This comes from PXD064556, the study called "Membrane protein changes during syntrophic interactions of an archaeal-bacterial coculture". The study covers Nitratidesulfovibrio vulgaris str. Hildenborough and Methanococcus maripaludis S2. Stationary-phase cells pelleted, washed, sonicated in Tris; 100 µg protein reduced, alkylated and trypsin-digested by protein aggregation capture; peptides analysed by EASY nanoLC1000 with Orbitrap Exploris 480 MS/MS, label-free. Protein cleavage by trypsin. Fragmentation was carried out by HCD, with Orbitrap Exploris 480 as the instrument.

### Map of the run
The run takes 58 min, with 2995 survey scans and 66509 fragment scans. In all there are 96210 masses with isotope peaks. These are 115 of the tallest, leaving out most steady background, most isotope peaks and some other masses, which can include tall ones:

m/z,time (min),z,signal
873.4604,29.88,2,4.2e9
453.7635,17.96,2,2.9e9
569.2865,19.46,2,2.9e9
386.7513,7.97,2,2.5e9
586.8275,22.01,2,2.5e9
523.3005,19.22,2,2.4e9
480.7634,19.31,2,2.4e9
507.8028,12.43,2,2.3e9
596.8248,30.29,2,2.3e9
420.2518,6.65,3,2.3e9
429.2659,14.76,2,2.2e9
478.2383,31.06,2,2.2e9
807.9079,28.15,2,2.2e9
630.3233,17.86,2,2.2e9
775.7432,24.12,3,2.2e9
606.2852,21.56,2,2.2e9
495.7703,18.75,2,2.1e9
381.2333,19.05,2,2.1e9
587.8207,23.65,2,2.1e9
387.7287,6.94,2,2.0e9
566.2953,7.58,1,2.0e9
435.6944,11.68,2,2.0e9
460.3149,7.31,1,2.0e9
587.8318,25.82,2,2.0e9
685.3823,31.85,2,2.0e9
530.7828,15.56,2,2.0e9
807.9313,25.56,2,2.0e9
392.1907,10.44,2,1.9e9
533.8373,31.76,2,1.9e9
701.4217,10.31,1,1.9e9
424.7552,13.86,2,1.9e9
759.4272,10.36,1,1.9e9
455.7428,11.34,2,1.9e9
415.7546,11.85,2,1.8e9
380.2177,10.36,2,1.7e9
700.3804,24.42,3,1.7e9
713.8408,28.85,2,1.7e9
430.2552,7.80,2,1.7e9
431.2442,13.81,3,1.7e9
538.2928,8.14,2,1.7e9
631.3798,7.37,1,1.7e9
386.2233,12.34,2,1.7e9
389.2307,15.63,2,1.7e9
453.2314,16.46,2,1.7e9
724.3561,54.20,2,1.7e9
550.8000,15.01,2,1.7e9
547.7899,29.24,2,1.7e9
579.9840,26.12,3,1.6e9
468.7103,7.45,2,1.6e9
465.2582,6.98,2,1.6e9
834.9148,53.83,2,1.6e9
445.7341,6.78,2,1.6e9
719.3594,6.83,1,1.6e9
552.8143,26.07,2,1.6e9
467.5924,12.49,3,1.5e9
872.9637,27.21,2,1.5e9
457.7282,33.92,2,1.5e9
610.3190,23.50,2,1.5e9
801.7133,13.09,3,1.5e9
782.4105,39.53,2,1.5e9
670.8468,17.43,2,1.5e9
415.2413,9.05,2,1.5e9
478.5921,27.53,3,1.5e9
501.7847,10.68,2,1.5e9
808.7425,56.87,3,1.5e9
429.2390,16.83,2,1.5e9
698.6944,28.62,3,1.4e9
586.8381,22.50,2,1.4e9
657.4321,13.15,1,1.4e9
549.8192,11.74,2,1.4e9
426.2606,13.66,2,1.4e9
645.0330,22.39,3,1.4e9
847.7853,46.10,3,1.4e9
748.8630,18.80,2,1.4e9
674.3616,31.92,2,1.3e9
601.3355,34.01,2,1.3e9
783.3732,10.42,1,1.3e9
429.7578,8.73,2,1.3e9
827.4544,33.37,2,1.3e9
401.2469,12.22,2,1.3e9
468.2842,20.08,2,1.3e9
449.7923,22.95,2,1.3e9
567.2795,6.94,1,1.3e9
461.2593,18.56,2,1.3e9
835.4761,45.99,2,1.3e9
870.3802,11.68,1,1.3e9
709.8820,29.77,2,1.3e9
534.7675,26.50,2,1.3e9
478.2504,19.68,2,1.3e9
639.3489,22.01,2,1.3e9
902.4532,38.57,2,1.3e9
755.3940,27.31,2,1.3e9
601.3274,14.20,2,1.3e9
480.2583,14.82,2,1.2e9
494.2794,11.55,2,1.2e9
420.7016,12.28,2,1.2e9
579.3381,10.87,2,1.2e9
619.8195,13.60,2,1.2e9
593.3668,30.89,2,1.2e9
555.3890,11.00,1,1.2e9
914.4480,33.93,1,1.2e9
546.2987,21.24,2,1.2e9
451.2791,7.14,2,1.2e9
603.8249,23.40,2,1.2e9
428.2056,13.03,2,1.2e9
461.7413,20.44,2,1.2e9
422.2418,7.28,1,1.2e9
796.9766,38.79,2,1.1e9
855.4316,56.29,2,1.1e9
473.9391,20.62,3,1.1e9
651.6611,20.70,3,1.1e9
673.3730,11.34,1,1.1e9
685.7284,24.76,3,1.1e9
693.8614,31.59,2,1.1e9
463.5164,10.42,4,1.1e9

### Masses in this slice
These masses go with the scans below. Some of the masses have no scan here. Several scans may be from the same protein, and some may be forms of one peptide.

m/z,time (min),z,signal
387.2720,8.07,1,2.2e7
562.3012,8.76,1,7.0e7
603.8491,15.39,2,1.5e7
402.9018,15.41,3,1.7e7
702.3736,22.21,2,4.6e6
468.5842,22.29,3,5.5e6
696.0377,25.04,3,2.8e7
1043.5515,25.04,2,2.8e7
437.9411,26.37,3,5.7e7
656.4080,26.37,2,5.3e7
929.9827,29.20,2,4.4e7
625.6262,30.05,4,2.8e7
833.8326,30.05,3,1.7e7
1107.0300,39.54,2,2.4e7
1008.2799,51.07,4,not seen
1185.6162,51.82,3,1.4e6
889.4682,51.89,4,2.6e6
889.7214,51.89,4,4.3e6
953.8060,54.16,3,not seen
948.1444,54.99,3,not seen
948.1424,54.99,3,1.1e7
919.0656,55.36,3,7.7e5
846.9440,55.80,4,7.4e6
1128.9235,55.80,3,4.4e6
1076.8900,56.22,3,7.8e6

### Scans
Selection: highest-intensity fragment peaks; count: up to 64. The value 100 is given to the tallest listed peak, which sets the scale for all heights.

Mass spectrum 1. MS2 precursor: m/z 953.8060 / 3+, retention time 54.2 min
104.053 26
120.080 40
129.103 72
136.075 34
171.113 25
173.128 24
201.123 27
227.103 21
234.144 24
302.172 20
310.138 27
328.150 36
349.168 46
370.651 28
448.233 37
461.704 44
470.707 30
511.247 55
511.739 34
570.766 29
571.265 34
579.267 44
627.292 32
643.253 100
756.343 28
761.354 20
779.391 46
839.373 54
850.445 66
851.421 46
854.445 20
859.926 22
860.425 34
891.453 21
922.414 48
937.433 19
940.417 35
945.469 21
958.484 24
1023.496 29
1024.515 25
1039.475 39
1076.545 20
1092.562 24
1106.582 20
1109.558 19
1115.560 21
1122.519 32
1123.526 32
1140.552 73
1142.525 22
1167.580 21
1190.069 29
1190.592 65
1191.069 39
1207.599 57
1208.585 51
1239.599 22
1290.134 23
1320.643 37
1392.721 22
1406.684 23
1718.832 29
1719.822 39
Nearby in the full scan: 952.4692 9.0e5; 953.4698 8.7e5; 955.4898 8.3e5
Rank 1: HAM(+15.99)TADPVTVTPETAIDEIASLMVDSK picked at isotope +1 (70%) or H(+15.99)AMTADPVTVTPETAIDEIASLMVDSK picked at isotope +1 (25%)
Too few site-determining ions to place the modification firmly.
From: CBS domain protein (DVU_1911, Q72AT0, Nitratidesulfovibrio vulgaris)
Fragment annotation, taking the likeliest candidate: imm M 104.053, y1-H2O 129.103, internal-VT-CO 173.128, internal-VT 201.123, internal-PE 227.103, y2 234.144, internal-TVT 302.172, a3 328.150, y3 349.168, b7++ 370.651, y4 448.233, b9-H2O++ 461.704, b9++ 470.707, b10-H2O++ 511.247, b11++ 570.766, b11++ M+1 571.265, internal-PETAID 627.292, b6 643.253, y7 779.391, b8 839.373, y8 850.445, y16-NH3++ 851.421, y16++ 859.926, y16++ M+1 860.425, b9-H2O 922.414, b9 940.417, b10 1039.475, y10 1092.562, b11-H2O 1122.519, b11-H2O M+1 1123.526, b11 1140.552, y11 1207.599, y16 1718.832, y16 M+1 1719.822

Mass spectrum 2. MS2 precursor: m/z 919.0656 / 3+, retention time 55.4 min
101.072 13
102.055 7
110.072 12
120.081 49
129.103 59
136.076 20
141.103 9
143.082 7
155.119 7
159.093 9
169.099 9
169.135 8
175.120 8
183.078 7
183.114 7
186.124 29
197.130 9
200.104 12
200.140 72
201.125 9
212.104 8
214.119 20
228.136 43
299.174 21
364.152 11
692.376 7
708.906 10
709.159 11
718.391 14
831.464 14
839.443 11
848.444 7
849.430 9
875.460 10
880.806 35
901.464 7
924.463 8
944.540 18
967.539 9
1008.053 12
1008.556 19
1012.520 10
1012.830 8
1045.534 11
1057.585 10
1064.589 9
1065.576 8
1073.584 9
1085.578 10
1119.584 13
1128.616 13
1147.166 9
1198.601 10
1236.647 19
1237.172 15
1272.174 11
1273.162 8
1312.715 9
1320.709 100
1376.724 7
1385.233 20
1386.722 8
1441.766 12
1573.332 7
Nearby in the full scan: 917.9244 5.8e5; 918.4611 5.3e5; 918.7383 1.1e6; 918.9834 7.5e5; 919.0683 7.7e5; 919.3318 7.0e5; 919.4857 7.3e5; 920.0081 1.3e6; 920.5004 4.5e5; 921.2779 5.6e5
Rank 1: no confident match

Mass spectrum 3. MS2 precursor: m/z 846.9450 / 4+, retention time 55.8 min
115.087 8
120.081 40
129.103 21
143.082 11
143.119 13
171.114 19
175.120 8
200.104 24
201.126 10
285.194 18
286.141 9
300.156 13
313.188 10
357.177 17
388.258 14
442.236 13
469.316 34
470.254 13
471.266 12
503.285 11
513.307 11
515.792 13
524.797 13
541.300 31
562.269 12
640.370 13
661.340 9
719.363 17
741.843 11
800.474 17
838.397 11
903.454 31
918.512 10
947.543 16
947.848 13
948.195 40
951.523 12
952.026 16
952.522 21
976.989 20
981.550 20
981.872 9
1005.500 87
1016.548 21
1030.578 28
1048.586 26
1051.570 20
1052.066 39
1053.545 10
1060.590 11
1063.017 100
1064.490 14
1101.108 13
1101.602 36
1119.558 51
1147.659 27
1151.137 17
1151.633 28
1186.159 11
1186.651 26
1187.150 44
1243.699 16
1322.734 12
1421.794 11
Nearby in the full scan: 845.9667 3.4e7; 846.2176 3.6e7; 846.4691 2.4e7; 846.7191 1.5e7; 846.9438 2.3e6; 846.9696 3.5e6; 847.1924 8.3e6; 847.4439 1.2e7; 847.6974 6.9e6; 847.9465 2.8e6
Rank 1: KLNIPSFFTVLDGFIPLTSMSELDEQMRR (90%)
From: CBS domain protein (DVU_1911, Q72AT0, Nitratidesulfovibrio vulgaris)
Fragment annotation: imm F 120.081, y1 175.120, internal-TV 201.126, internal-LDG 286.141, b4 469.316, b9-H2O++ 515.792, b9++ 524.797, y5 719.363, y12++ 741.843, b7 800.474, y14-NH3++ 838.397, y15++ 903.454, b8 947.543, y16++ 976.989, y17++ 1005.500, b9-H2O 1030.578, b9 1048.586, y18++ 1063.017, y19++ 1119.558, b10 1147.659

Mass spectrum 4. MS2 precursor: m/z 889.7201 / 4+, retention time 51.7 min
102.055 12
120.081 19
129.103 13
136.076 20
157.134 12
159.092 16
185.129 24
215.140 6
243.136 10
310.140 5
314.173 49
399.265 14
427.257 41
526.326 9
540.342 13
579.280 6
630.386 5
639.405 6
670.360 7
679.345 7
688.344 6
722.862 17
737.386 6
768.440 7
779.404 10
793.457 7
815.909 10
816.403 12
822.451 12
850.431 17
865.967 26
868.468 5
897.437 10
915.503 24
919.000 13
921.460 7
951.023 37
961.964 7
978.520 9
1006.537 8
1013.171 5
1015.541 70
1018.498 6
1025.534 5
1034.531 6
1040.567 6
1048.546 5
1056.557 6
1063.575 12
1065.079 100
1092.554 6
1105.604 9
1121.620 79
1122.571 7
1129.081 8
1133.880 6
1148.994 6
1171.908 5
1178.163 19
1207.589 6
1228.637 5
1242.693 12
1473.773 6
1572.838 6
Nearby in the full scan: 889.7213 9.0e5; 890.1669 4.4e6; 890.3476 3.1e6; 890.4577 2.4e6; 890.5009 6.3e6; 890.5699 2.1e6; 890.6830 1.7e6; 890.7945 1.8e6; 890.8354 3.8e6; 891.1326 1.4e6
Rank 1: ISATIVKHAMTADPVTVTPETAIDEIASLMVDSK picked at isotope +1 (60%)
From: CBS domain protein (DVU_1911, Q72AT0, Nitratidesulfovibrio vulgaris), if the peptide is right
Fragment annotation: imm E 102.055, y1-H2O 129.103, y5 579.280, b13++ 670.360, y7 779.404, y8 850.431, b17++ 868.468, b18++ 919.000, y10 1092.554, y11 1207.589

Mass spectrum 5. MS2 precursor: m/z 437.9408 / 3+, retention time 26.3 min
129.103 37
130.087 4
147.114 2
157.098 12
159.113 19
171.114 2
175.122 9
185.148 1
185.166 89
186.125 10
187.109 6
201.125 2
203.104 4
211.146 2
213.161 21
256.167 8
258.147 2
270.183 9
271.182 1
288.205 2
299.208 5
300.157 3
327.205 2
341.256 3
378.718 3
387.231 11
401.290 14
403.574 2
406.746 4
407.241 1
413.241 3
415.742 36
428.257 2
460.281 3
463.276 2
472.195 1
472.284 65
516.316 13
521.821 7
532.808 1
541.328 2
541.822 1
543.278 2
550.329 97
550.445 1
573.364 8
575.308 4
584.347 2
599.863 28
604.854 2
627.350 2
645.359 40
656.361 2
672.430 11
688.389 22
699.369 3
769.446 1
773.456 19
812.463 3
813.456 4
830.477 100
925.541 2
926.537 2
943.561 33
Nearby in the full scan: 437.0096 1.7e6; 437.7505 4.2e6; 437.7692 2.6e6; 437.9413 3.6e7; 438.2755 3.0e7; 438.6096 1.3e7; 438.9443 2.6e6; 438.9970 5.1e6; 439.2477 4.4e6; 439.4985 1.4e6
Rank 1: LVGVIGKEDLLR (99%)
From: CBS domain protein (DVU_1911, Q72AT0, Nitratidesulfovibrio vulgaris)
Fragment annotation: internal-VG-CO 129.103, internal-VG 157.098, internal-IG 171.114, y1 175.122, a2 185.166, internal-GK 186.125, b2 213.161, internal-VGV 256.167, internal-KE 258.147, b3 270.183, y2 288.205, internal-IGK 299.208, internal-GVIG 327.205, y6-NH3++ 378.718, y6++ 387.231, y3 401.290, y7++ 415.742, y8-H2O++ 463.276, y8++ 472.284, y4 516.316, y9++ 521.821, y10-H2O++ 541.328, y10++ 550.329, y11++ 599.863, y5-H2O 627.350, y5 645.359, y6 773.456, y7-H2O 812.463, y7-NH3 813.456, y7 830.477, y8-NH3 926.537, y8 943.561

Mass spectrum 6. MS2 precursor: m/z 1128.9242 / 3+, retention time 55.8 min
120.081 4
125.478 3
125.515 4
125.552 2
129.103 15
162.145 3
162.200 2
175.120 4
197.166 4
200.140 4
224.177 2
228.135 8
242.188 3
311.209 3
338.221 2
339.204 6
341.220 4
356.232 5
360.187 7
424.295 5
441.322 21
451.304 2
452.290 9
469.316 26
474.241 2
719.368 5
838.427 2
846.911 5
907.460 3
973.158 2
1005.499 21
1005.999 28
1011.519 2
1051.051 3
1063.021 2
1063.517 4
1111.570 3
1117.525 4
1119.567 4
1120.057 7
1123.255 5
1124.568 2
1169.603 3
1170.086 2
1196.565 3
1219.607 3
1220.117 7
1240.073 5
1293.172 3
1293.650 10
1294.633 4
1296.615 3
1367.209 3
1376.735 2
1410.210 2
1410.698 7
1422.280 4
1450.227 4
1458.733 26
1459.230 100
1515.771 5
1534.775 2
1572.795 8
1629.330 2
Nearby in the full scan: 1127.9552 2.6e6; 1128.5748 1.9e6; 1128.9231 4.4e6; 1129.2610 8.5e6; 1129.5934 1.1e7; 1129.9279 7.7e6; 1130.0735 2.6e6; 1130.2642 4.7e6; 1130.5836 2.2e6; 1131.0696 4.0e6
The same neutral mass as scan 3, in a different charge state and at about the same time. Recurring here: that scan's b4, y1, y5, y17++ and y18++.
Rank 1: KLNIPSFFTVLDGFIPLTSMSELDEQMRR (90%)
From: CBS domain protein (DVU_1911, Q72AT0, Nitratidesulfovibrio vulgaris)
Fragment annotation: imm F 120.081, y1 175.120, b2-H2O 224.177, b2 242.188, b3-H2O 338.221, b3-NH3 339.204, internal-LNI 341.220, b3 356.232, y5++ 360.187, a4 441.322, b4-H2O 451.304, b4-NH3 452.290, b4 469.316, y7++ 474.241, y5 719.368, y14++ 846.911, y17++ 1005.499, y17++ M+1 1005.999, y18++ 1063.021, y18++ M+1 1063.517, parent-NH3+++ 1123.255, y21++ 1219.607, y21++ M+1 1220.117, y24++ 1410.210, y25-NH3++ 1450.227, y25++ 1458.733

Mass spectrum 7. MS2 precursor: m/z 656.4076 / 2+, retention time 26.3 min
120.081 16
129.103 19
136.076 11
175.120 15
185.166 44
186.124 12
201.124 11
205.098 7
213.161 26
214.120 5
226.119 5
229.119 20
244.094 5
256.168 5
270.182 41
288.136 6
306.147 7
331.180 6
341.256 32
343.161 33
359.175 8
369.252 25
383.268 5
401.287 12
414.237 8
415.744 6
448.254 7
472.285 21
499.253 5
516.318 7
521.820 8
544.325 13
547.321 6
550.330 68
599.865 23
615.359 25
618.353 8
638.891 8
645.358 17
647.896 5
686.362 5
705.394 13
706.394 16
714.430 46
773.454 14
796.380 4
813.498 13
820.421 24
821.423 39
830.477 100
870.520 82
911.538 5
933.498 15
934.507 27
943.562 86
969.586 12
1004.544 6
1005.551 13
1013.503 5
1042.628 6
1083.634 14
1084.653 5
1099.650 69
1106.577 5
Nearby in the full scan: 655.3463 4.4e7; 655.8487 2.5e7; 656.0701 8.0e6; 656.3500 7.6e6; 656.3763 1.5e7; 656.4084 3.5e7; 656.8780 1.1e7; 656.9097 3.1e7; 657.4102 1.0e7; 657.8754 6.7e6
The same neutral mass as scan 5, in a different charge state and at about the same time. The peaks in common include that scan's y6, y7, y7++, y8, y8++, y9++, y10++ and y11++.
Rank 1: LVGVIGKEDLLR (99%)
From: CBS domain protein (DVU_1911, Q72AT0, Nitratidesulfovibrio vulgaris)
Fragment annotation: y1 175.120, a2 185.166, internal-GK 186.124, b2 213.161, internal-VGV 256.168, b3 270.182, a4 341.256, b4 369.252, y3 401.287, y7++ 415.744, y8++ 472.285, y4 516.318, y9++ 521.820, y10++ 550.330, y11++ 599.865, y5 645.358, parent-NH3++ 647.896, y6 773.454, y7 830.477, y8 943.562, y9 1042.628, y10 1099.650
Further peaks fit a co-eluting peptide: VENVGVVAAQLGR (2+, m/z 656.38): b2 229.119, b3 343.161, b5 499.253, y5 544.325, y6 615.359, y7 714.430, y8 813.498, y9 870.520, y10 969.586, y11 1083.634

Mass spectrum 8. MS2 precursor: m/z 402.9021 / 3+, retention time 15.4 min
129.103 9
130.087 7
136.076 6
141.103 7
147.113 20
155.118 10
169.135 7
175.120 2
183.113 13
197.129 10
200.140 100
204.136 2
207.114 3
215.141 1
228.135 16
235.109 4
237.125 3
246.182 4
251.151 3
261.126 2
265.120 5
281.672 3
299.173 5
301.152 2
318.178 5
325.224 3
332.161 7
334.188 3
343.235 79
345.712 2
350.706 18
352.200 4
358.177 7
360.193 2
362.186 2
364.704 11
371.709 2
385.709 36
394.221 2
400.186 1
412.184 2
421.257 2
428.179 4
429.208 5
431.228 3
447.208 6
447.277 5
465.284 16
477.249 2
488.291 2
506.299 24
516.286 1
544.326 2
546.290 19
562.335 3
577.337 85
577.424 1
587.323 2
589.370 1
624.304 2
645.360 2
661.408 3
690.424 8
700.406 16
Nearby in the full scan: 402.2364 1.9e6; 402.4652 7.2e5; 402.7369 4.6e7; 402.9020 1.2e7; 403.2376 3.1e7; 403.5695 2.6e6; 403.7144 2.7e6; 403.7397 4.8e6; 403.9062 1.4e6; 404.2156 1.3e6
Rank 1: LHTLPVVENGK (99%)
From: CBS domain protein (DVU_1911, Q72AT0, Nitratidesulfovibrio vulgaris)
Fragment annotation: y1-H2O 129.103, y1-NH3 130.087, y1 147.113, y2 204.136, b2 251.151, b5++ 281.672, y3-NH3 301.152, y3 318.178, b3-H2O 334.188, b3 352.200, y7++ 371.709, y4-H2O 429.208, b4-H2O 447.277, b4 465.284, b5-H2O 544.326, y5 546.290, b5 562.335, y6 645.360, b6 661.408
Further peaks fit a co-eluting peptide: NIAYPVK (2+, m/z 402.74): b2 228.135, y2 246.182, b3 299.173, y3 343.235, y4 506.299, y5 577.337, y6 690.424

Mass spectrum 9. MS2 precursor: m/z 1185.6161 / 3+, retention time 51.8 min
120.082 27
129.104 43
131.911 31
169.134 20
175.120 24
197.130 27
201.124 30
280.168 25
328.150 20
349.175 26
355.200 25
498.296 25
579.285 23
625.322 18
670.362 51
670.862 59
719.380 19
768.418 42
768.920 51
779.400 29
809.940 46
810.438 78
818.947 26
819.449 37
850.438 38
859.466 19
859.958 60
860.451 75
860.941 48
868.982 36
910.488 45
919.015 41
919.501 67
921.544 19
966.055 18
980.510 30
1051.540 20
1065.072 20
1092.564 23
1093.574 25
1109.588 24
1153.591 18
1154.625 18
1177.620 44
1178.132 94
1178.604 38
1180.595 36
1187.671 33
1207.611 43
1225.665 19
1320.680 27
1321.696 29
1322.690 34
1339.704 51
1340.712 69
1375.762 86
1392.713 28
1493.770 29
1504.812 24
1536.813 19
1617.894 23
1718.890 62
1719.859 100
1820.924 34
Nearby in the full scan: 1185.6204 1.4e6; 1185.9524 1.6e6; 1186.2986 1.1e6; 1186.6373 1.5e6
Rank 1: ISATIVKHAMTADPVTVTPETAIDEIASLMVDSK (90%)
From: CBS domain protein (DVU_1911, Q72AT0, Nitratidesulfovibrio vulgaris)
Fragment annotation: y1-H2O 129.104, b2 201.124, internal-TPE 328.150, y3 349.175, b4-H2O 355.200, internal-PVTVT 498.296, y5 579.285, b13++ 670.362, b13++ M+1 670.862, b15++ 768.418, b15++ M+1 768.920, y7 779.400, b16-H2O++ 809.940, b16-NH3++ 810.438, b16++ 818.947, b16++ M+1 819.449, y8 850.438, b17-H2O++ 859.466, b17-NH3++ 859.958, b18-NH3++ 910.488, b18++ 919.015, b9 921.544, y20-NH3++ 1051.540, y10 1092.564, y10 M+1 1093.574, b22-NH3++ 1109.588, y11 1207.611, y12 1320.680, b13-H2O 1321.696, b13-NH3 1322.690, b13 1339.704, b13 M+1 1340.712, y16 1718.890

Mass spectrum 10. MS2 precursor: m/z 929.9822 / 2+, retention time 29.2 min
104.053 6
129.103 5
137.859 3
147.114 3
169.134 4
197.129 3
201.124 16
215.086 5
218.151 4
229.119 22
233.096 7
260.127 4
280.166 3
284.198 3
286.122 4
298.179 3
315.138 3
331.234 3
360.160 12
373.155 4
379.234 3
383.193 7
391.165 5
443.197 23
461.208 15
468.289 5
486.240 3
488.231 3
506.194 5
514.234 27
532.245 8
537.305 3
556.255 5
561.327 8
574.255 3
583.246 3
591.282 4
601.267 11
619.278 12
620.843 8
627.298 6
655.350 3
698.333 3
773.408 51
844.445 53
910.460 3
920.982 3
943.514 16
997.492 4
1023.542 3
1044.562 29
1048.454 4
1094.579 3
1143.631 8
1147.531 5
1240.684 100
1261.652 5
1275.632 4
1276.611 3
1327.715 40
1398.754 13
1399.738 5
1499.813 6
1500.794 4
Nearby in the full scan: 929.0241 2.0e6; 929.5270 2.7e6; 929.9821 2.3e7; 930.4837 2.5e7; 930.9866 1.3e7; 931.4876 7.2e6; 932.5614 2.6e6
Rank 1: DIMTASPVTVAPDTEIAK (99%)
From: CBS domain protein (DVU_1911, Q72AT0, Nitratidesulfovibrio vulgaris)
Fragment annotation: imm M 104.053, y1-H2O 129.103, y1 147.114, internal-PV-CO 169.134, internal-PV 197.129, a2 201.124, internal-MT-H2O 215.086, y2 218.151, b2 229.119, internal-MT 233.096, internal-TAS 260.127, internal-PVT-H2O 280.166, internal-PVT 298.179, y3 331.234, b3 360.160, internal-VAPD 383.193, internal-MTAS 391.165, b4-H2O 443.197, b4 461.208, b5-H2O 514.234, b5 532.245, y5 561.327, a6 591.282, b6-H2O 601.267, b6 619.278, y12++ 620.843, internal-PDTEIA 627.298, y13-H2O++ 655.350, y7 773.408, y8 844.445, parent-H2O++ 920.982, y9 943.514, y10 1044.562, y11 1143.631, y12 1240.684, y13 1327.715, y14 1398.754, y15 1499.813

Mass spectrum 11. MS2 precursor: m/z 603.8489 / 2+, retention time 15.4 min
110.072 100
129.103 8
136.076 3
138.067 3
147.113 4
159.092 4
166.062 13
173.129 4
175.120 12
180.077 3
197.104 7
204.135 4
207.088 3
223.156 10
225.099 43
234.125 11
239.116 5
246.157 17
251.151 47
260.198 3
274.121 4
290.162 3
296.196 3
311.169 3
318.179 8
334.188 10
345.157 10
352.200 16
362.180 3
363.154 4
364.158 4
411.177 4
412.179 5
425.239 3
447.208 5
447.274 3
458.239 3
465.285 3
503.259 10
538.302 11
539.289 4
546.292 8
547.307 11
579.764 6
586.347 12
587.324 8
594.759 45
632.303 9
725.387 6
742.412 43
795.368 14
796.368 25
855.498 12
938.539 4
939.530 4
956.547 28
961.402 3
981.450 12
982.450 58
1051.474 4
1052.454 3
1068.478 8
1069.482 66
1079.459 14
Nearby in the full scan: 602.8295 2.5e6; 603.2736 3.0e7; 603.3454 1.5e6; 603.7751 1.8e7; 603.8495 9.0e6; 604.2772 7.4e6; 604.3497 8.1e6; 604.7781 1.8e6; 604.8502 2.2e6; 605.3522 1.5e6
Same neutral mass as scan 8, at another charge and at about the same time. Recurring here: scan 8's b2, b3, b4, y1, y2, y3 and y5.
Rank 1: LHTLPVVENGK (99%)
From: CBS domain protein (DVU_1911, Q72AT0, Nitratidesulfovibrio vulgaris)
Fragment annotation: imm H 110.072, y1-H2O 129.103, y1 147.113, y2 204.135, a2 223.156, internal-HT 239.116, b2 251.151, internal-PVV 296.196, y3 318.179, b3-H2O 334.188, b3 352.200, internal-PVVE 425.239, b4-H2O 447.274, b4 465.285, y10-H2O++ 538.302, internal-PVVEN 539.289, y5 546.292, y10++ 547.307, y7-NH3 725.387, y7 742.412, y8 855.498, y9-H2O 938.539, y9 956.547
Further peaks fit a co-eluting peptide: HSWYEGAEAR (2+, m/z 603.27): y1 175.120, b2 225.099, y2 246.157, b3 411.177, y5 503.259, y6 632.303, y7 795.368, y8 981.450, y9 1068.478

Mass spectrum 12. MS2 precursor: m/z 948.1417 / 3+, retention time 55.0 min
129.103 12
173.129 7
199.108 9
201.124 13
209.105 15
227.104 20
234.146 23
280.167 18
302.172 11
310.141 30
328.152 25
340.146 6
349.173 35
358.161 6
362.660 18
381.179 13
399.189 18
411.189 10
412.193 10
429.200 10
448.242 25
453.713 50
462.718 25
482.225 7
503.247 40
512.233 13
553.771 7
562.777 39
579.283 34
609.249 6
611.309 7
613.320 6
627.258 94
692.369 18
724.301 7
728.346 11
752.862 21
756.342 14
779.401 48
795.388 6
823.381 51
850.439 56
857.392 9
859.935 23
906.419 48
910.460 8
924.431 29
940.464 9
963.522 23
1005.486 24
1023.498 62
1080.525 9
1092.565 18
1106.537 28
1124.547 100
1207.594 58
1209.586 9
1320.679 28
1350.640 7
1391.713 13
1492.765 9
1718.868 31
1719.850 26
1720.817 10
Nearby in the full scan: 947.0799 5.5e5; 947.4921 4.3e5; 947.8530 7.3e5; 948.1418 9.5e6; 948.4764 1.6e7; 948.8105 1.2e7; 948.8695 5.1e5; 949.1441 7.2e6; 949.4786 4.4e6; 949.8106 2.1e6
Against scan 9, this peptide measures about 712.42 Da lighter. Shared peaks include that scan's y3, y5, y7, y8, y10, y11, y12 and y16.
Rank 1: HAMTADPVTVTPETAIDEIASLMVDSK (99%)
From: CBS domain protein (DVU_1911, Q72AT0, Nitratidesulfovibrio vulgaris)
Fragment annotation: y1-H2O 129.103, internal-VT-CO 173.129, internal-TP 199.108, internal-VT 201.124, b2 209.105, internal-PE 227.104, y2 234.146, internal-TVT 302.172, internal-TPE-H2O 310.141, internal-TPE 328.152, b3 340.146, y3 349.173, internal-IDE 358.161, b7++ 362.660, internal-PETA 399.189, b8++ 412.193, internal-TPET 429.200, y4 448.242, b9-H2O++ 453.713, b9++ 462.718, b10-H2O++ 503.247, b5 512.233, b11-H2O++ 553.771, b11++ 562.777, y5 579.283, b6-H2O 609.249, b12++ 611.309, b6 627.258, y6 692.369, b15-H2O++ 752.862, y7 779.401, a8 795.388, b8 823.381, y8 850.439, y16++ 859.935, b9-H2O 906.419, y17++ 910.460, b9 924.431, y9 963.522, b10-H2O 1005.486, b10 1023.498, y10 1092.565, b11-H2O 1106.537, b11 1124.547, y11 1207.594, y12 1320.679, b13 1350.640, y13 1391.713, y14 1492.765, y16 1718.868

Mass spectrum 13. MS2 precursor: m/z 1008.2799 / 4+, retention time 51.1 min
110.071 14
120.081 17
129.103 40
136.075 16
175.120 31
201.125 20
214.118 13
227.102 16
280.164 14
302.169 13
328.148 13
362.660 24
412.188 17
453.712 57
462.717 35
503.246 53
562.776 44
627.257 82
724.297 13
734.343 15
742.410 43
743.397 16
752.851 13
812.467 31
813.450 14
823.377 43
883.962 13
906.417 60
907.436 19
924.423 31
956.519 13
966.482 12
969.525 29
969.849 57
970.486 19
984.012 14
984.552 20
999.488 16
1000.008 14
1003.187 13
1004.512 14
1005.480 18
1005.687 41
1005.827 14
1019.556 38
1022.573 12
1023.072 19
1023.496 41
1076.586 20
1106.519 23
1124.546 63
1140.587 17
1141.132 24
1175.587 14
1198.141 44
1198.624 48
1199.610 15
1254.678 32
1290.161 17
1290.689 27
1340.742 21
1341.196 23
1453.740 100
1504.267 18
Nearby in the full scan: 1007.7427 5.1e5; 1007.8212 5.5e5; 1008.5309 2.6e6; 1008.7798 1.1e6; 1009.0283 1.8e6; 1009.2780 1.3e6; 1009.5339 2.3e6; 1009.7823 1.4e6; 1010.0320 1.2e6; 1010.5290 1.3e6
Relative to scan 12, the neutral mass is about 1187.69 Da heavier. Shared peaks include that scan's b7++, b8, b8++, b9, b9++, b10, b11 and b11++.
Rank 1: HAMTADPVTVTPETAIDEIASLMVDSKLHTLPVVENGK (90%)
From: CBS domain protein (DVU_1911, Q72AT0, Nitratidesulfovibrio vulgaris)
Fragment annotation: imm H 110.071, y1-H2O 129.103, internal-VT 201.125, internal-PE 227.102, internal-TVT 302.169, b7++ 362.660, b8++ 412.188, b9-H2O++ 453.712, b9++ 462.717, b10-H2O++ 503.246, b11++ 562.776, b6 627.257, b7 724.297, y7 742.410, b15-H2O++ 752.851, b8 823.377, y16++ 883.962, b9-H2O 906.417, b9 924.423, y27+++ 969.525, y28+++ 1003.187, b10-H2O 1005.480, y19++ 1019.556, b10 1023.496, y10-NH3 1076.586, b11-H2O 1106.519, b11 1124.546, y22++ 1198.141, y23++ 1254.678, y27++ 1453.740, y28++ 1504.267

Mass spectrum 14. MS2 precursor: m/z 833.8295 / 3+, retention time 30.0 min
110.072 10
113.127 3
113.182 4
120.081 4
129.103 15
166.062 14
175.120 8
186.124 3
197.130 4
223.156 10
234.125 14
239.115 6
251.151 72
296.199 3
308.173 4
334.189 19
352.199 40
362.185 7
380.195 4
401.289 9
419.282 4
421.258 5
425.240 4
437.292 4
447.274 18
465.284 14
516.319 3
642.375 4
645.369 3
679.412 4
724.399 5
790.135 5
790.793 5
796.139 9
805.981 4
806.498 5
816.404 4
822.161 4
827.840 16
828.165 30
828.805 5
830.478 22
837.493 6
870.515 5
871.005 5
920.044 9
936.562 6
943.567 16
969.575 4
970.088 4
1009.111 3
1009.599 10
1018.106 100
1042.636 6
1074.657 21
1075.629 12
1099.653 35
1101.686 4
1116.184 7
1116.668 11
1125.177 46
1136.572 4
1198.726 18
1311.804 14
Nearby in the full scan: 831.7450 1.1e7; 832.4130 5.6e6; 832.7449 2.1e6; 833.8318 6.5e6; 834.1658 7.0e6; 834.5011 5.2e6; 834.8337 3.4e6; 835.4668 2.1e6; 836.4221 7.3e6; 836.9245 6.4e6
Relative to scan 7, this peptide measures about 1187.67 Da heavier. The peaks in common include scan 7's y1, y3, y4, y5, y7, y8, y9 and y10.
Rank 1: LHTLPVVENGKLVGVIGKEDLLR (99%)
From: CBS domain protein (DVU_1911, Q72AT0, Nitratidesulfovibrio vulgaris)
Fragment annotation: imm H 110.072, y1 175.120, internal-GK 186.124, internal-PV 197.130, a2 223.156, internal-HT 239.115, b2 251.151, internal-PVV 296.199, b3-H2O 334.189, b3 352.199, y3 401.289, internal-PVVE 425.240, a4 437.292, b4-H2O 447.274, b4 465.284, y4 516.319, b12-H2O++ 642.375, y5 645.369, y22+++ 796.139, y15++ 805.981, parent-H2O+++ 827.840, parent-NH3+++ 828.165, y7 830.478, y16++ 870.515, y17++ 920.044, y8 943.567, y18++ 969.575, y19-H2O++ 1009.111, y19-NH3++ 1009.599, y19++ 1018.106, y9 1042.636, y20++ 1074.657, y10 1099.653, y21-NH3++ 1116.668, y21++ 1125.177, y11 1198.726, y12 1311.804

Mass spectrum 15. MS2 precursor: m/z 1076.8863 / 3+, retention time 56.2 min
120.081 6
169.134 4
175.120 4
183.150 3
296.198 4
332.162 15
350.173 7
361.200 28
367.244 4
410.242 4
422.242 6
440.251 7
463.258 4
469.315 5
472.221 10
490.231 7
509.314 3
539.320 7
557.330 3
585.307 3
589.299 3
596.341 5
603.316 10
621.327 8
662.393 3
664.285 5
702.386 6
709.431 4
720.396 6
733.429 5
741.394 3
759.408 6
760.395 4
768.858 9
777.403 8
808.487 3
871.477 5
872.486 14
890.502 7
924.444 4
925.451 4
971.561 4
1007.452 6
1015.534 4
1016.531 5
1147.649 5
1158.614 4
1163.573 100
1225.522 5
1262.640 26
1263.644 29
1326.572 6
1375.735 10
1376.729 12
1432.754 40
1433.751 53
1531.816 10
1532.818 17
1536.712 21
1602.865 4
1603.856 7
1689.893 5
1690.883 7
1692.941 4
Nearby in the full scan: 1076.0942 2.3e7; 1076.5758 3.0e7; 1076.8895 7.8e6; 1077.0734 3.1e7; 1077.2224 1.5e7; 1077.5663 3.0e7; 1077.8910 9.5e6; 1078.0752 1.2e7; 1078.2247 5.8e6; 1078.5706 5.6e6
Relative to scan 6, the neutral mass is about 156.11 Da lighter. Recurring here: scan 6's b4 and y1. Moved by the same mass, divided by the ion's charge: that scan's y14++ to 768.858 (y13++ here).
Rank 1: KLNIPSFFTVLDGFIPLTSMSELDEQMR (90%)
From: CBS domain protein (DVU_1911, Q72AT0, Nitratidesulfovibrio vulgaris)
Fragment annotation: imm F 120.081, y1 175.120, b4 469.315, y13++ 768.858, y8 1007.452, b10 1147.649, y10 1225.522, y11 1326.572, y13 1536.712, b15 1692.941
Further peaks fit a co-eluting peptide: YSVLSAVGLVPAAFLGMDWR (2+, m/z 1076.57): b3 350.173, y2 361.200, b4 463.258, b6 621.327, b7 720.396, b9 890.502, y7 924.444, y10 1163.573, y11 1262.640, y13 1432.754, y14 1531.816, y16 1689.893

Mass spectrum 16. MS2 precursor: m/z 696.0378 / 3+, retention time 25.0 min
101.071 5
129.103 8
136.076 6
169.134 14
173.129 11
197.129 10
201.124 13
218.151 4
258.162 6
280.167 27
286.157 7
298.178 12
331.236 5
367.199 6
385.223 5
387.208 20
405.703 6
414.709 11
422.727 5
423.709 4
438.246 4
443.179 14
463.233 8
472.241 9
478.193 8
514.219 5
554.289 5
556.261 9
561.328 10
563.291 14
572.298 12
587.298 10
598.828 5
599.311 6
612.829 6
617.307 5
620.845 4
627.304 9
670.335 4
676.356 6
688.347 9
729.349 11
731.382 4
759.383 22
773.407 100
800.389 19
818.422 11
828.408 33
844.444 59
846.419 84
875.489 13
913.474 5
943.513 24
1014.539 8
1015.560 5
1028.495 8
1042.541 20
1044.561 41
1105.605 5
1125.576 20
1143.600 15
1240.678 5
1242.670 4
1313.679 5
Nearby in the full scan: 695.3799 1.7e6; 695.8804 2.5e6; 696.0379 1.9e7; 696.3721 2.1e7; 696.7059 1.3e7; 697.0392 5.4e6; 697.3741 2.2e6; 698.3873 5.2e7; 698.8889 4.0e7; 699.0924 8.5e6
Compared with scan 10, the neutral mass is about 227.14 Da heavier. The peaks in common include scan 10's y3, y5, y7, y8, y9, y10, y12 and y12++. Shifted by that mass: scan 10's b3 to 587.298 (b5 here), b4 to 688.347 (b6 here), b5 to 759.383 (b7 here), b6 to 846.419 (b8 here).
Rank 1: ARDIMTASPVTVAPDTEIAK (99%)
From: CBS domain protein (DVU_1911, Q72AT0, Nitratidesulfovibrio vulgaris)
Fragment annotation: y1-H2O 129.103, internal-PV-CO 169.134, internal-PV 197.129, y2-NH3 201.124, y2 218.151, internal-PVT-H2O 280.167, internal-PVT 298.178, y3 331.236, internal-RDI 385.223, y7++ 387.208, b8-H2O++ 414.709, y8++ 422.727, b8++ 423.709, b4-H2O 438.246, internal-PDTE 443.179, b9-H2O++ 463.233, b9++ 472.241, internal-PDTEI 556.261, y5 561.328, b11-H2O++ 563.291, b11++ 572.298, b5 587.298, b12-H2O++ 612.829, y12++ 620.845, internal-PDTEIA 627.304, b6-H2O 670.335, y6 676.356, b6 688.347, b7 759.383, y7 773.407, a8 818.422, b8-H2O 828.408, y8 844.444, b8 846.419, y9 943.513, a10 1014.539, b10 1042.541, y10 1044.561, b11-H2O 1125.576, b11 1143.600, y12 1240.678, b12 1242.670

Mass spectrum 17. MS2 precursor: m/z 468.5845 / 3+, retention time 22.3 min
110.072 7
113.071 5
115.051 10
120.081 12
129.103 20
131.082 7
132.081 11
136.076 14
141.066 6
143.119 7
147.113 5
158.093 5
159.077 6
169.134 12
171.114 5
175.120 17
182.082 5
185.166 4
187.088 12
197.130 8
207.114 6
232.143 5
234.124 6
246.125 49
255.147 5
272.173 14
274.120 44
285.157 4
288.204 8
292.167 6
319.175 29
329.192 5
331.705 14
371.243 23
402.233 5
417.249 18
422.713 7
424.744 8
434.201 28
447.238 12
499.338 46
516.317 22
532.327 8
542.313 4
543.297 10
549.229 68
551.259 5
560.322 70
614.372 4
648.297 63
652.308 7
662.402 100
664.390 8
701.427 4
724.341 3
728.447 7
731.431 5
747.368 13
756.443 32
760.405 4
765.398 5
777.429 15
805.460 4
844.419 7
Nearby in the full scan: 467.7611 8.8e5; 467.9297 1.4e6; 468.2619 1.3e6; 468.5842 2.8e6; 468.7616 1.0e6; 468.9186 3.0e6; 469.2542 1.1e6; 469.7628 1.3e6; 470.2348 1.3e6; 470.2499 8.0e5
Rank 1: KFNGLPVVDDSGR (99%)
From: CBS domain protein (DVU_1911, Q72AT0, Nitratidesulfovibrio vulgaris)
Fragment annotation: imm F 120.081, y1-NH3 158.093, y1 175.120, y2 232.143, internal-NGL 285.157, y3 319.175, b6++ 329.192, y8++ 422.713, y4 434.201, b4 447.238, a5 532.327, b5-H2O 542.313, b5-NH3 543.297, y5 549.229, b5 560.322, y6 648.297, a7 728.447, y7 747.368, b7 756.443, y8 844.419

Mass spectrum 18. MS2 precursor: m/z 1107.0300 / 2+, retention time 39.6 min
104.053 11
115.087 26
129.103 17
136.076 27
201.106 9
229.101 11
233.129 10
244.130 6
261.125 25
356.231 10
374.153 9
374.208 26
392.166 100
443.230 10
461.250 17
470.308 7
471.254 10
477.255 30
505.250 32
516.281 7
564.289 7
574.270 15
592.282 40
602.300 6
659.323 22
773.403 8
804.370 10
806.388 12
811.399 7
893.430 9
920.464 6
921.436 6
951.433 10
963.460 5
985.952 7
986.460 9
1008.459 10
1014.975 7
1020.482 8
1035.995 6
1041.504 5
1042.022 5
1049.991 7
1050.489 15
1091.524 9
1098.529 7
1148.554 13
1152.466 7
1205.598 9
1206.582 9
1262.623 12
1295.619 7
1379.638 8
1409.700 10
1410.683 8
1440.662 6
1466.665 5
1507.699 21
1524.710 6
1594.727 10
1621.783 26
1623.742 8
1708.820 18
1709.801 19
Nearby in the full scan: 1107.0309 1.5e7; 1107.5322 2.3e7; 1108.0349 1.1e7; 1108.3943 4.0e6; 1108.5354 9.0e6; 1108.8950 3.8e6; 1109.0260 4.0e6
Rank 1: no reliable match

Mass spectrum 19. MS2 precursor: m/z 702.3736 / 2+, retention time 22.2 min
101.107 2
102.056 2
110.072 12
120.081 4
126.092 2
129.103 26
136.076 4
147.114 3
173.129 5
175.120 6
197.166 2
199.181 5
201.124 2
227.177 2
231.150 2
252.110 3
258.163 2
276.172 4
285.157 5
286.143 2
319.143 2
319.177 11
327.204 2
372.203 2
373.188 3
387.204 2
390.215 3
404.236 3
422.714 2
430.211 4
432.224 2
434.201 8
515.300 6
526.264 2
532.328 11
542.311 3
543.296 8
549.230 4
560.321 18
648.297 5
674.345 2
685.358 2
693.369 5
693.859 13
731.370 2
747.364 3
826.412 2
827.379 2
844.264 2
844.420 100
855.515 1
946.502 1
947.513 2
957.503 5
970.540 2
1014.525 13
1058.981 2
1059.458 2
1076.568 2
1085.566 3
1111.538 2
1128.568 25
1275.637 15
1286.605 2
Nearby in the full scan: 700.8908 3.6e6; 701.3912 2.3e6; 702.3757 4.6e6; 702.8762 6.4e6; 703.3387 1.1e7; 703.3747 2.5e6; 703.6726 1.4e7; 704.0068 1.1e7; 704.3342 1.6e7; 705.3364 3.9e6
Same neutral mass as scan 17, at another charge and at about the same time. Recurring here: scan 17's y1, y3, y4, y5, y6, y7, y8 and y8++.
Rank 1: KFNGLPVVDDSGR (99%)
From: CBS domain protein (DVU_1911, Q72AT0, Nitratidesulfovibrio vulgaris)
Fragment annotation: a1 101.107, imm F 120.081, y1 175.120, b2-H2O 258.163, b2 276.172, internal-NGL 285.157, internal-FNG 319.143, y3 319.177, b3-H2O 372.203, b3-NH3 373.188, b3 390.215, y8++ 422.714, b4-NH3 430.211, internal-FNGL 432.224, y4 434.201, a5 532.328, b5-H2O 542.311, b5-NH3 543.296, y5 549.230, b5 560.321, y6 648.297, parent-H2O++ 693.369, parent-NH3++ 693.859, y7 747.364, y8-H2O 826.412, y8 844.420, b8 855.515, y9 957.503, b9 970.540, y10 1014.525, b10 1085.566, y11-NH3 1111.538, y11 1128.568, y12 1275.637

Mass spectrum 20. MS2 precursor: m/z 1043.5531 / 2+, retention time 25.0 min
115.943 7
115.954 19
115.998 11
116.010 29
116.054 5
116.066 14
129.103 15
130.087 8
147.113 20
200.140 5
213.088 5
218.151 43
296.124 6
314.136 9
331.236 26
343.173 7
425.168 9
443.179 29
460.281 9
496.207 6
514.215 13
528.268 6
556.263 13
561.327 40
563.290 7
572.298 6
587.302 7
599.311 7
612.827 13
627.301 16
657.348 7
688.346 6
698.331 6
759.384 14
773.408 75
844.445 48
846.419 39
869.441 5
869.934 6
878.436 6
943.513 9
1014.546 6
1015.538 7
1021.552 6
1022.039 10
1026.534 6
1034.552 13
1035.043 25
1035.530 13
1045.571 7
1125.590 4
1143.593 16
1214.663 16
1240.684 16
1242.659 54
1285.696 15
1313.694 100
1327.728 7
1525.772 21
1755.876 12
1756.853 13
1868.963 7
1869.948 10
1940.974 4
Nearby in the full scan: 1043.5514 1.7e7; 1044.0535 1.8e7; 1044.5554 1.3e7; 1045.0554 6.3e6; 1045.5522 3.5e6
The same neutral mass as scan 16, at another charge and at about the same time. Shared peaks include that scan's b12, y2, y3, y5, y7, y8, y9 and y12.
Rank 1: ARDIMTASPVTVAPDTEIAK (99%)
From: CBS domain protein (DVU_1911, Q72AT0, Nitratidesulfovibrio vulgaris)
Fragment annotation: y1-H2O 129.103, y1-NH3 130.087, y1 147.113, y2-H2O 200.140, internal-PD 213.088, y2 218.151, internal-PDT-H2O 296.124, internal-PDT 314.136, y3 331.236, b3 343.173, internal-PDTE 443.179, y4 460.281, internal-PDTEI 556.263, y5 561.327, b11-H2O++ 563.290, b11++ 572.298, b5 587.302, b12-H2O++ 612.827, internal-PDTEIA 627.301, b13++ 657.348, b6 688.346, b7 759.384, y7 773.408, y8 844.445, b8 846.419, b17++ 878.436, y9 943.513, parent-H2O++ 1034.552, parent-NH3++ 1035.043, b11 1143.593, a12 1214.663, y12 1240.684, b12 1242.659, a13 1285.696, b13 1313.694, y13 1327.728, b15 1525.772, b17 1755.876, b18 1868.963

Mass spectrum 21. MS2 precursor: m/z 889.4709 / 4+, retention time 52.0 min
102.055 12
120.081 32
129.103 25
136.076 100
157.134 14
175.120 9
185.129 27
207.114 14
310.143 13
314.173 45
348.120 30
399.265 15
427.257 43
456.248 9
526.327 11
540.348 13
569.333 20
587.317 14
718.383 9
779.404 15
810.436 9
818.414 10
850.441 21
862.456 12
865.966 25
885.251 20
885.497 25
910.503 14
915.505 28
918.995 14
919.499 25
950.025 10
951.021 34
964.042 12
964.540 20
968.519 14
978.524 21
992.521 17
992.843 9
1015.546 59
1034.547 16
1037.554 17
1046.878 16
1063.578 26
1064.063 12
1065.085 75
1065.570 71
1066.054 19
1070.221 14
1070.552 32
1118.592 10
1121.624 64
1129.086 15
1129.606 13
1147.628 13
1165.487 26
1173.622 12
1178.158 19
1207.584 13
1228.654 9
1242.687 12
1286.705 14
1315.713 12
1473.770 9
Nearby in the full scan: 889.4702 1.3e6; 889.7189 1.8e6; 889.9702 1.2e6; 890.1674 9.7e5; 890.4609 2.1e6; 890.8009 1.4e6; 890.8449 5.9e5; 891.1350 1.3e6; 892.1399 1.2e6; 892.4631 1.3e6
The same neutral mass as scan 9, at another charge and at about the same time. Shared peaks include that scan's b18++, y7 and y8.
Rank 1: ISATIVKHAMTADPVTVTPETAIDEIASLMVDSK (60%)
From: CBS domain protein (DVU_1911, Q72AT0, Nitratidesulfovibrio vulgaris), if the peptide is right
Fragment annotation: imm E 102.055, y1-H2O 129.103, y7 779.404, b16-NH3++ 810.436, y8 850.441, b18-NH3++ 910.503, b18++ 918.995, b18++ M+1 919.499, b29+++ 992.843, y11 1207.584

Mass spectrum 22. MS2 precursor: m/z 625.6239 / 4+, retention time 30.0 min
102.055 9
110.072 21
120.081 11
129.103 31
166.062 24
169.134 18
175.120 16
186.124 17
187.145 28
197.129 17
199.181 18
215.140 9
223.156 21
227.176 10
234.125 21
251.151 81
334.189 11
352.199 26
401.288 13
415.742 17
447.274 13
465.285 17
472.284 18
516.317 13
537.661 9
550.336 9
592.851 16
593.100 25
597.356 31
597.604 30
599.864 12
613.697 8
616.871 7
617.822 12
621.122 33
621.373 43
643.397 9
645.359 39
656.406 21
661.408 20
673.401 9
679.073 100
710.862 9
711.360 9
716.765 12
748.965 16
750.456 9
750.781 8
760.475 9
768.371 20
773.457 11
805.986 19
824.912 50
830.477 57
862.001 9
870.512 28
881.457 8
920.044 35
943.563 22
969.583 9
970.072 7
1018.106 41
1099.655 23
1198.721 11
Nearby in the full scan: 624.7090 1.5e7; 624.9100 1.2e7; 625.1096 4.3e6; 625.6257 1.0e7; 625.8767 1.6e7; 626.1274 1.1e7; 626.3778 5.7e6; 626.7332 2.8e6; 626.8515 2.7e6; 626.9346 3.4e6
Same neutral mass as scan 14, in a different charge state and at about the same time. Shared peaks include that scan's y8, y10, y11, y15++, y16++, y17++, y18++ and y19++.
Rank 1: LHTLPVVENGKLVGVIGKEDLLR (99%)
From: CBS domain protein (DVU_1911, Q72AT0, Nitratidesulfovibrio vulgaris)
Fragment annotation: imm E 102.055, imm H 110.072, internal-PV-CO 169.134, y1 175.120, internal-GK 186.124, internal-TL-CO 187.145, internal-PV 197.129, internal-LL-CO 199.181, internal-TL 215.140, a2 223.156, internal-LL 227.176, b2 251.151, b3-H2O 334.189, b3 352.199, y3 401.288, y7++ 415.742, b4-H2O 447.274, b4 465.285, y8++ 472.284, y4 516.317, y15+++ 537.661, y22++++ 597.356, y22++++ M+1 597.604, y11++ 599.864, y17+++ 613.697, parent-H2O++++ 621.122, parent-NH3++++ 621.373, b6-H2O 643.397, y5 645.359, y12++ 656.406, b6 661.408, y19+++ 679.073, y20+++ 716.765, y14++ 748.965, y21+++ 750.456, b7 760.475, y6 773.457, y15++ 805.986, y7 830.477, y16-NH3++ 862.001, y16++ 870.512, y17++ 920.044, y8 943.563, y18++ 969.583, y19++ 1018.106, y10 1099.655, y11 1198.721

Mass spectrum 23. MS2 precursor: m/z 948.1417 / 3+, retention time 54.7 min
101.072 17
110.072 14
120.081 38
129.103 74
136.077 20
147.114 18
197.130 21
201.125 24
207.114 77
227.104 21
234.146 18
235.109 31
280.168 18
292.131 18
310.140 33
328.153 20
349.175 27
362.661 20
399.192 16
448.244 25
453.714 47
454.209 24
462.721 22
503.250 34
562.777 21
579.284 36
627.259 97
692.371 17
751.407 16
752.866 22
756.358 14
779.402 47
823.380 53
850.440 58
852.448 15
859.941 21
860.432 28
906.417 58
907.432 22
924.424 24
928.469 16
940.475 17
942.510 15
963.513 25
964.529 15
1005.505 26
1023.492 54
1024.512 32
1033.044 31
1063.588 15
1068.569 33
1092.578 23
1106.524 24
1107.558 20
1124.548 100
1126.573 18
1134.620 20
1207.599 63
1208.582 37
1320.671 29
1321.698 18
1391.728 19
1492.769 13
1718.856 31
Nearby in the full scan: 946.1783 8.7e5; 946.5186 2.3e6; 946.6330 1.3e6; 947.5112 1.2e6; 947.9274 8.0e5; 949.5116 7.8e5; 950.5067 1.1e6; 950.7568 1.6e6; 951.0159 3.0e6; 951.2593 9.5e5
The same precursor as scan 12 and at about the same time. Recurring here: scan 12's y9, y10, y11, y12, y13, y14, y16 and y16++.
Rank 1: HAMTADPVTVTPETAIDEIASLMVDSK (99%)
From: CBS domain protein (DVU_1911, Q72AT0, Nitratidesulfovibrio vulgaris)
Fragment annotation: imm H 110.072, y1-H2O 129.103, y1 147.114, internal-PV 197.130, internal-VT 201.125, internal-PE 227.104, y2 234.146, internal-TPE-H2O 310.140, internal-TPE 328.153, y3 349.175, b7++ 362.661, internal-PETA 399.192, y4 448.244, b9-H2O++ 453.714, b9++ 462.721, b10-H2O++ 503.250, b11++ 562.777, y5 579.284, b6 627.259, y6 692.371, b15-H2O++ 752.866, y7 779.402, b8 823.380, y8 850.440, y16++ 859.941, b9-H2O 906.417, b9 924.424, y9 963.513, b10-H2O 1005.505, b10 1023.492, y10 1092.578, b11-H2O 1106.524, b11 1124.548, y11 1207.599, y12 1320.671, y13 1391.728, y14 1492.769, y16 1718.856

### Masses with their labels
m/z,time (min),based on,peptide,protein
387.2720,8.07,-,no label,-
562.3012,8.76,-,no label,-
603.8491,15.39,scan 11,LHTLPVVENGK,CBS domain protein (Q72AT0)
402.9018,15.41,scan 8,LHTLPVVENGK,CBS domain protein (Q72AT0)
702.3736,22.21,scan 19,KFNGLPVVDDSGR,CBS domain protein (Q72AT0)
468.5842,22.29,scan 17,KFNGLPVVDDSGR,CBS domain protein (Q72AT0)
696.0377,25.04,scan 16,ARDIMTASPVTVAPDTEIAK,CBS domain protein (Q72AT0)
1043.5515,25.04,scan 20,ARDIMTASPVTVAPDTEIAK,CBS domain protein (Q72AT0)
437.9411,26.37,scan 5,LVGVIGKEDLLR,CBS domain protein (Q72AT0)
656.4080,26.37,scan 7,LVGVIGKEDLLR,CBS domain protein (Q72AT0)
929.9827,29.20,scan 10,DIMTASPVTVAPDTEIAK,CBS domain protein (Q72AT0)
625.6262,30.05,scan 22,LHTLPVVENGKLVGVIGKEDLLR,CBS domain protein (Q72AT0)
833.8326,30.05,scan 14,LHTLPVVENGKLVGVIGKEDLLR,CBS domain protein (Q72AT0)
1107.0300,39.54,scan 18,no label,-
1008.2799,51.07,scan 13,HAMTADPVTVTPETAIDEIASLMVDSKLHTLPVVENGK,CBS domain protein (Q72AT0)
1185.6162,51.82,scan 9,ISATIVKHAMTADPVTVTPETAIDEIASLMVDSK,CBS domain protein (Q72AT0)
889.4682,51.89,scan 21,ISATIVKHAMTADPVTVTPETAIDEIASLMVDSK (uncertain),"CBS domain protein (Q72AT0), if the peptide is right"
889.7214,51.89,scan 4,ISATIVKHAMTADPVTVTPETAIDEIASLMVDSK picked at isotope +1 (uncertain),"CBS domain protein (Q72AT0), if the peptide is right"
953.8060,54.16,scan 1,HAM(+15.99)TADPVTVTPETAIDEIASLMVDSK picked at isotope +1 (site uncertain),CBS domain protein (Q72AT0)
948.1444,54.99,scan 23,HAMTADPVTVTPETAIDEIASLMVDSK,CBS domain protein (Q72AT0)
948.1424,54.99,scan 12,HAMTADPVTVTPETAIDEIASLMVDSK,CBS domain protein (Q72AT0)
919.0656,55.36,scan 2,no label,-
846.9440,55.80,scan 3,KLNIPSFFTVLDGFIPLTSMSELDEQMRR,CBS domain protein (Q72AT0)
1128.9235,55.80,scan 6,KLNIPSFFTVLDGFIPLTSMSELDEQMRR,CBS domain protein (Q72AT0)
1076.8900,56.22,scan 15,KLNIPSFFTVLDGFIPLTSMSELDEQMR,CBS domain protein (Q72AT0)

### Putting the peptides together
- Scans 1, 3, 5, 6, 7, 8, 9, 10, 11, 12, 13, 14, 15, 16, 17, 19, 20, 22 and 23: 11 peptides of CBS domain protein (DVU_1911, Q72AT0, Nitratidesulfovibrio vulgaris). These scans cover residues 4-23, 32-44 and 60-145 of its 150 residues. Scans 4 and 21 may belong here too.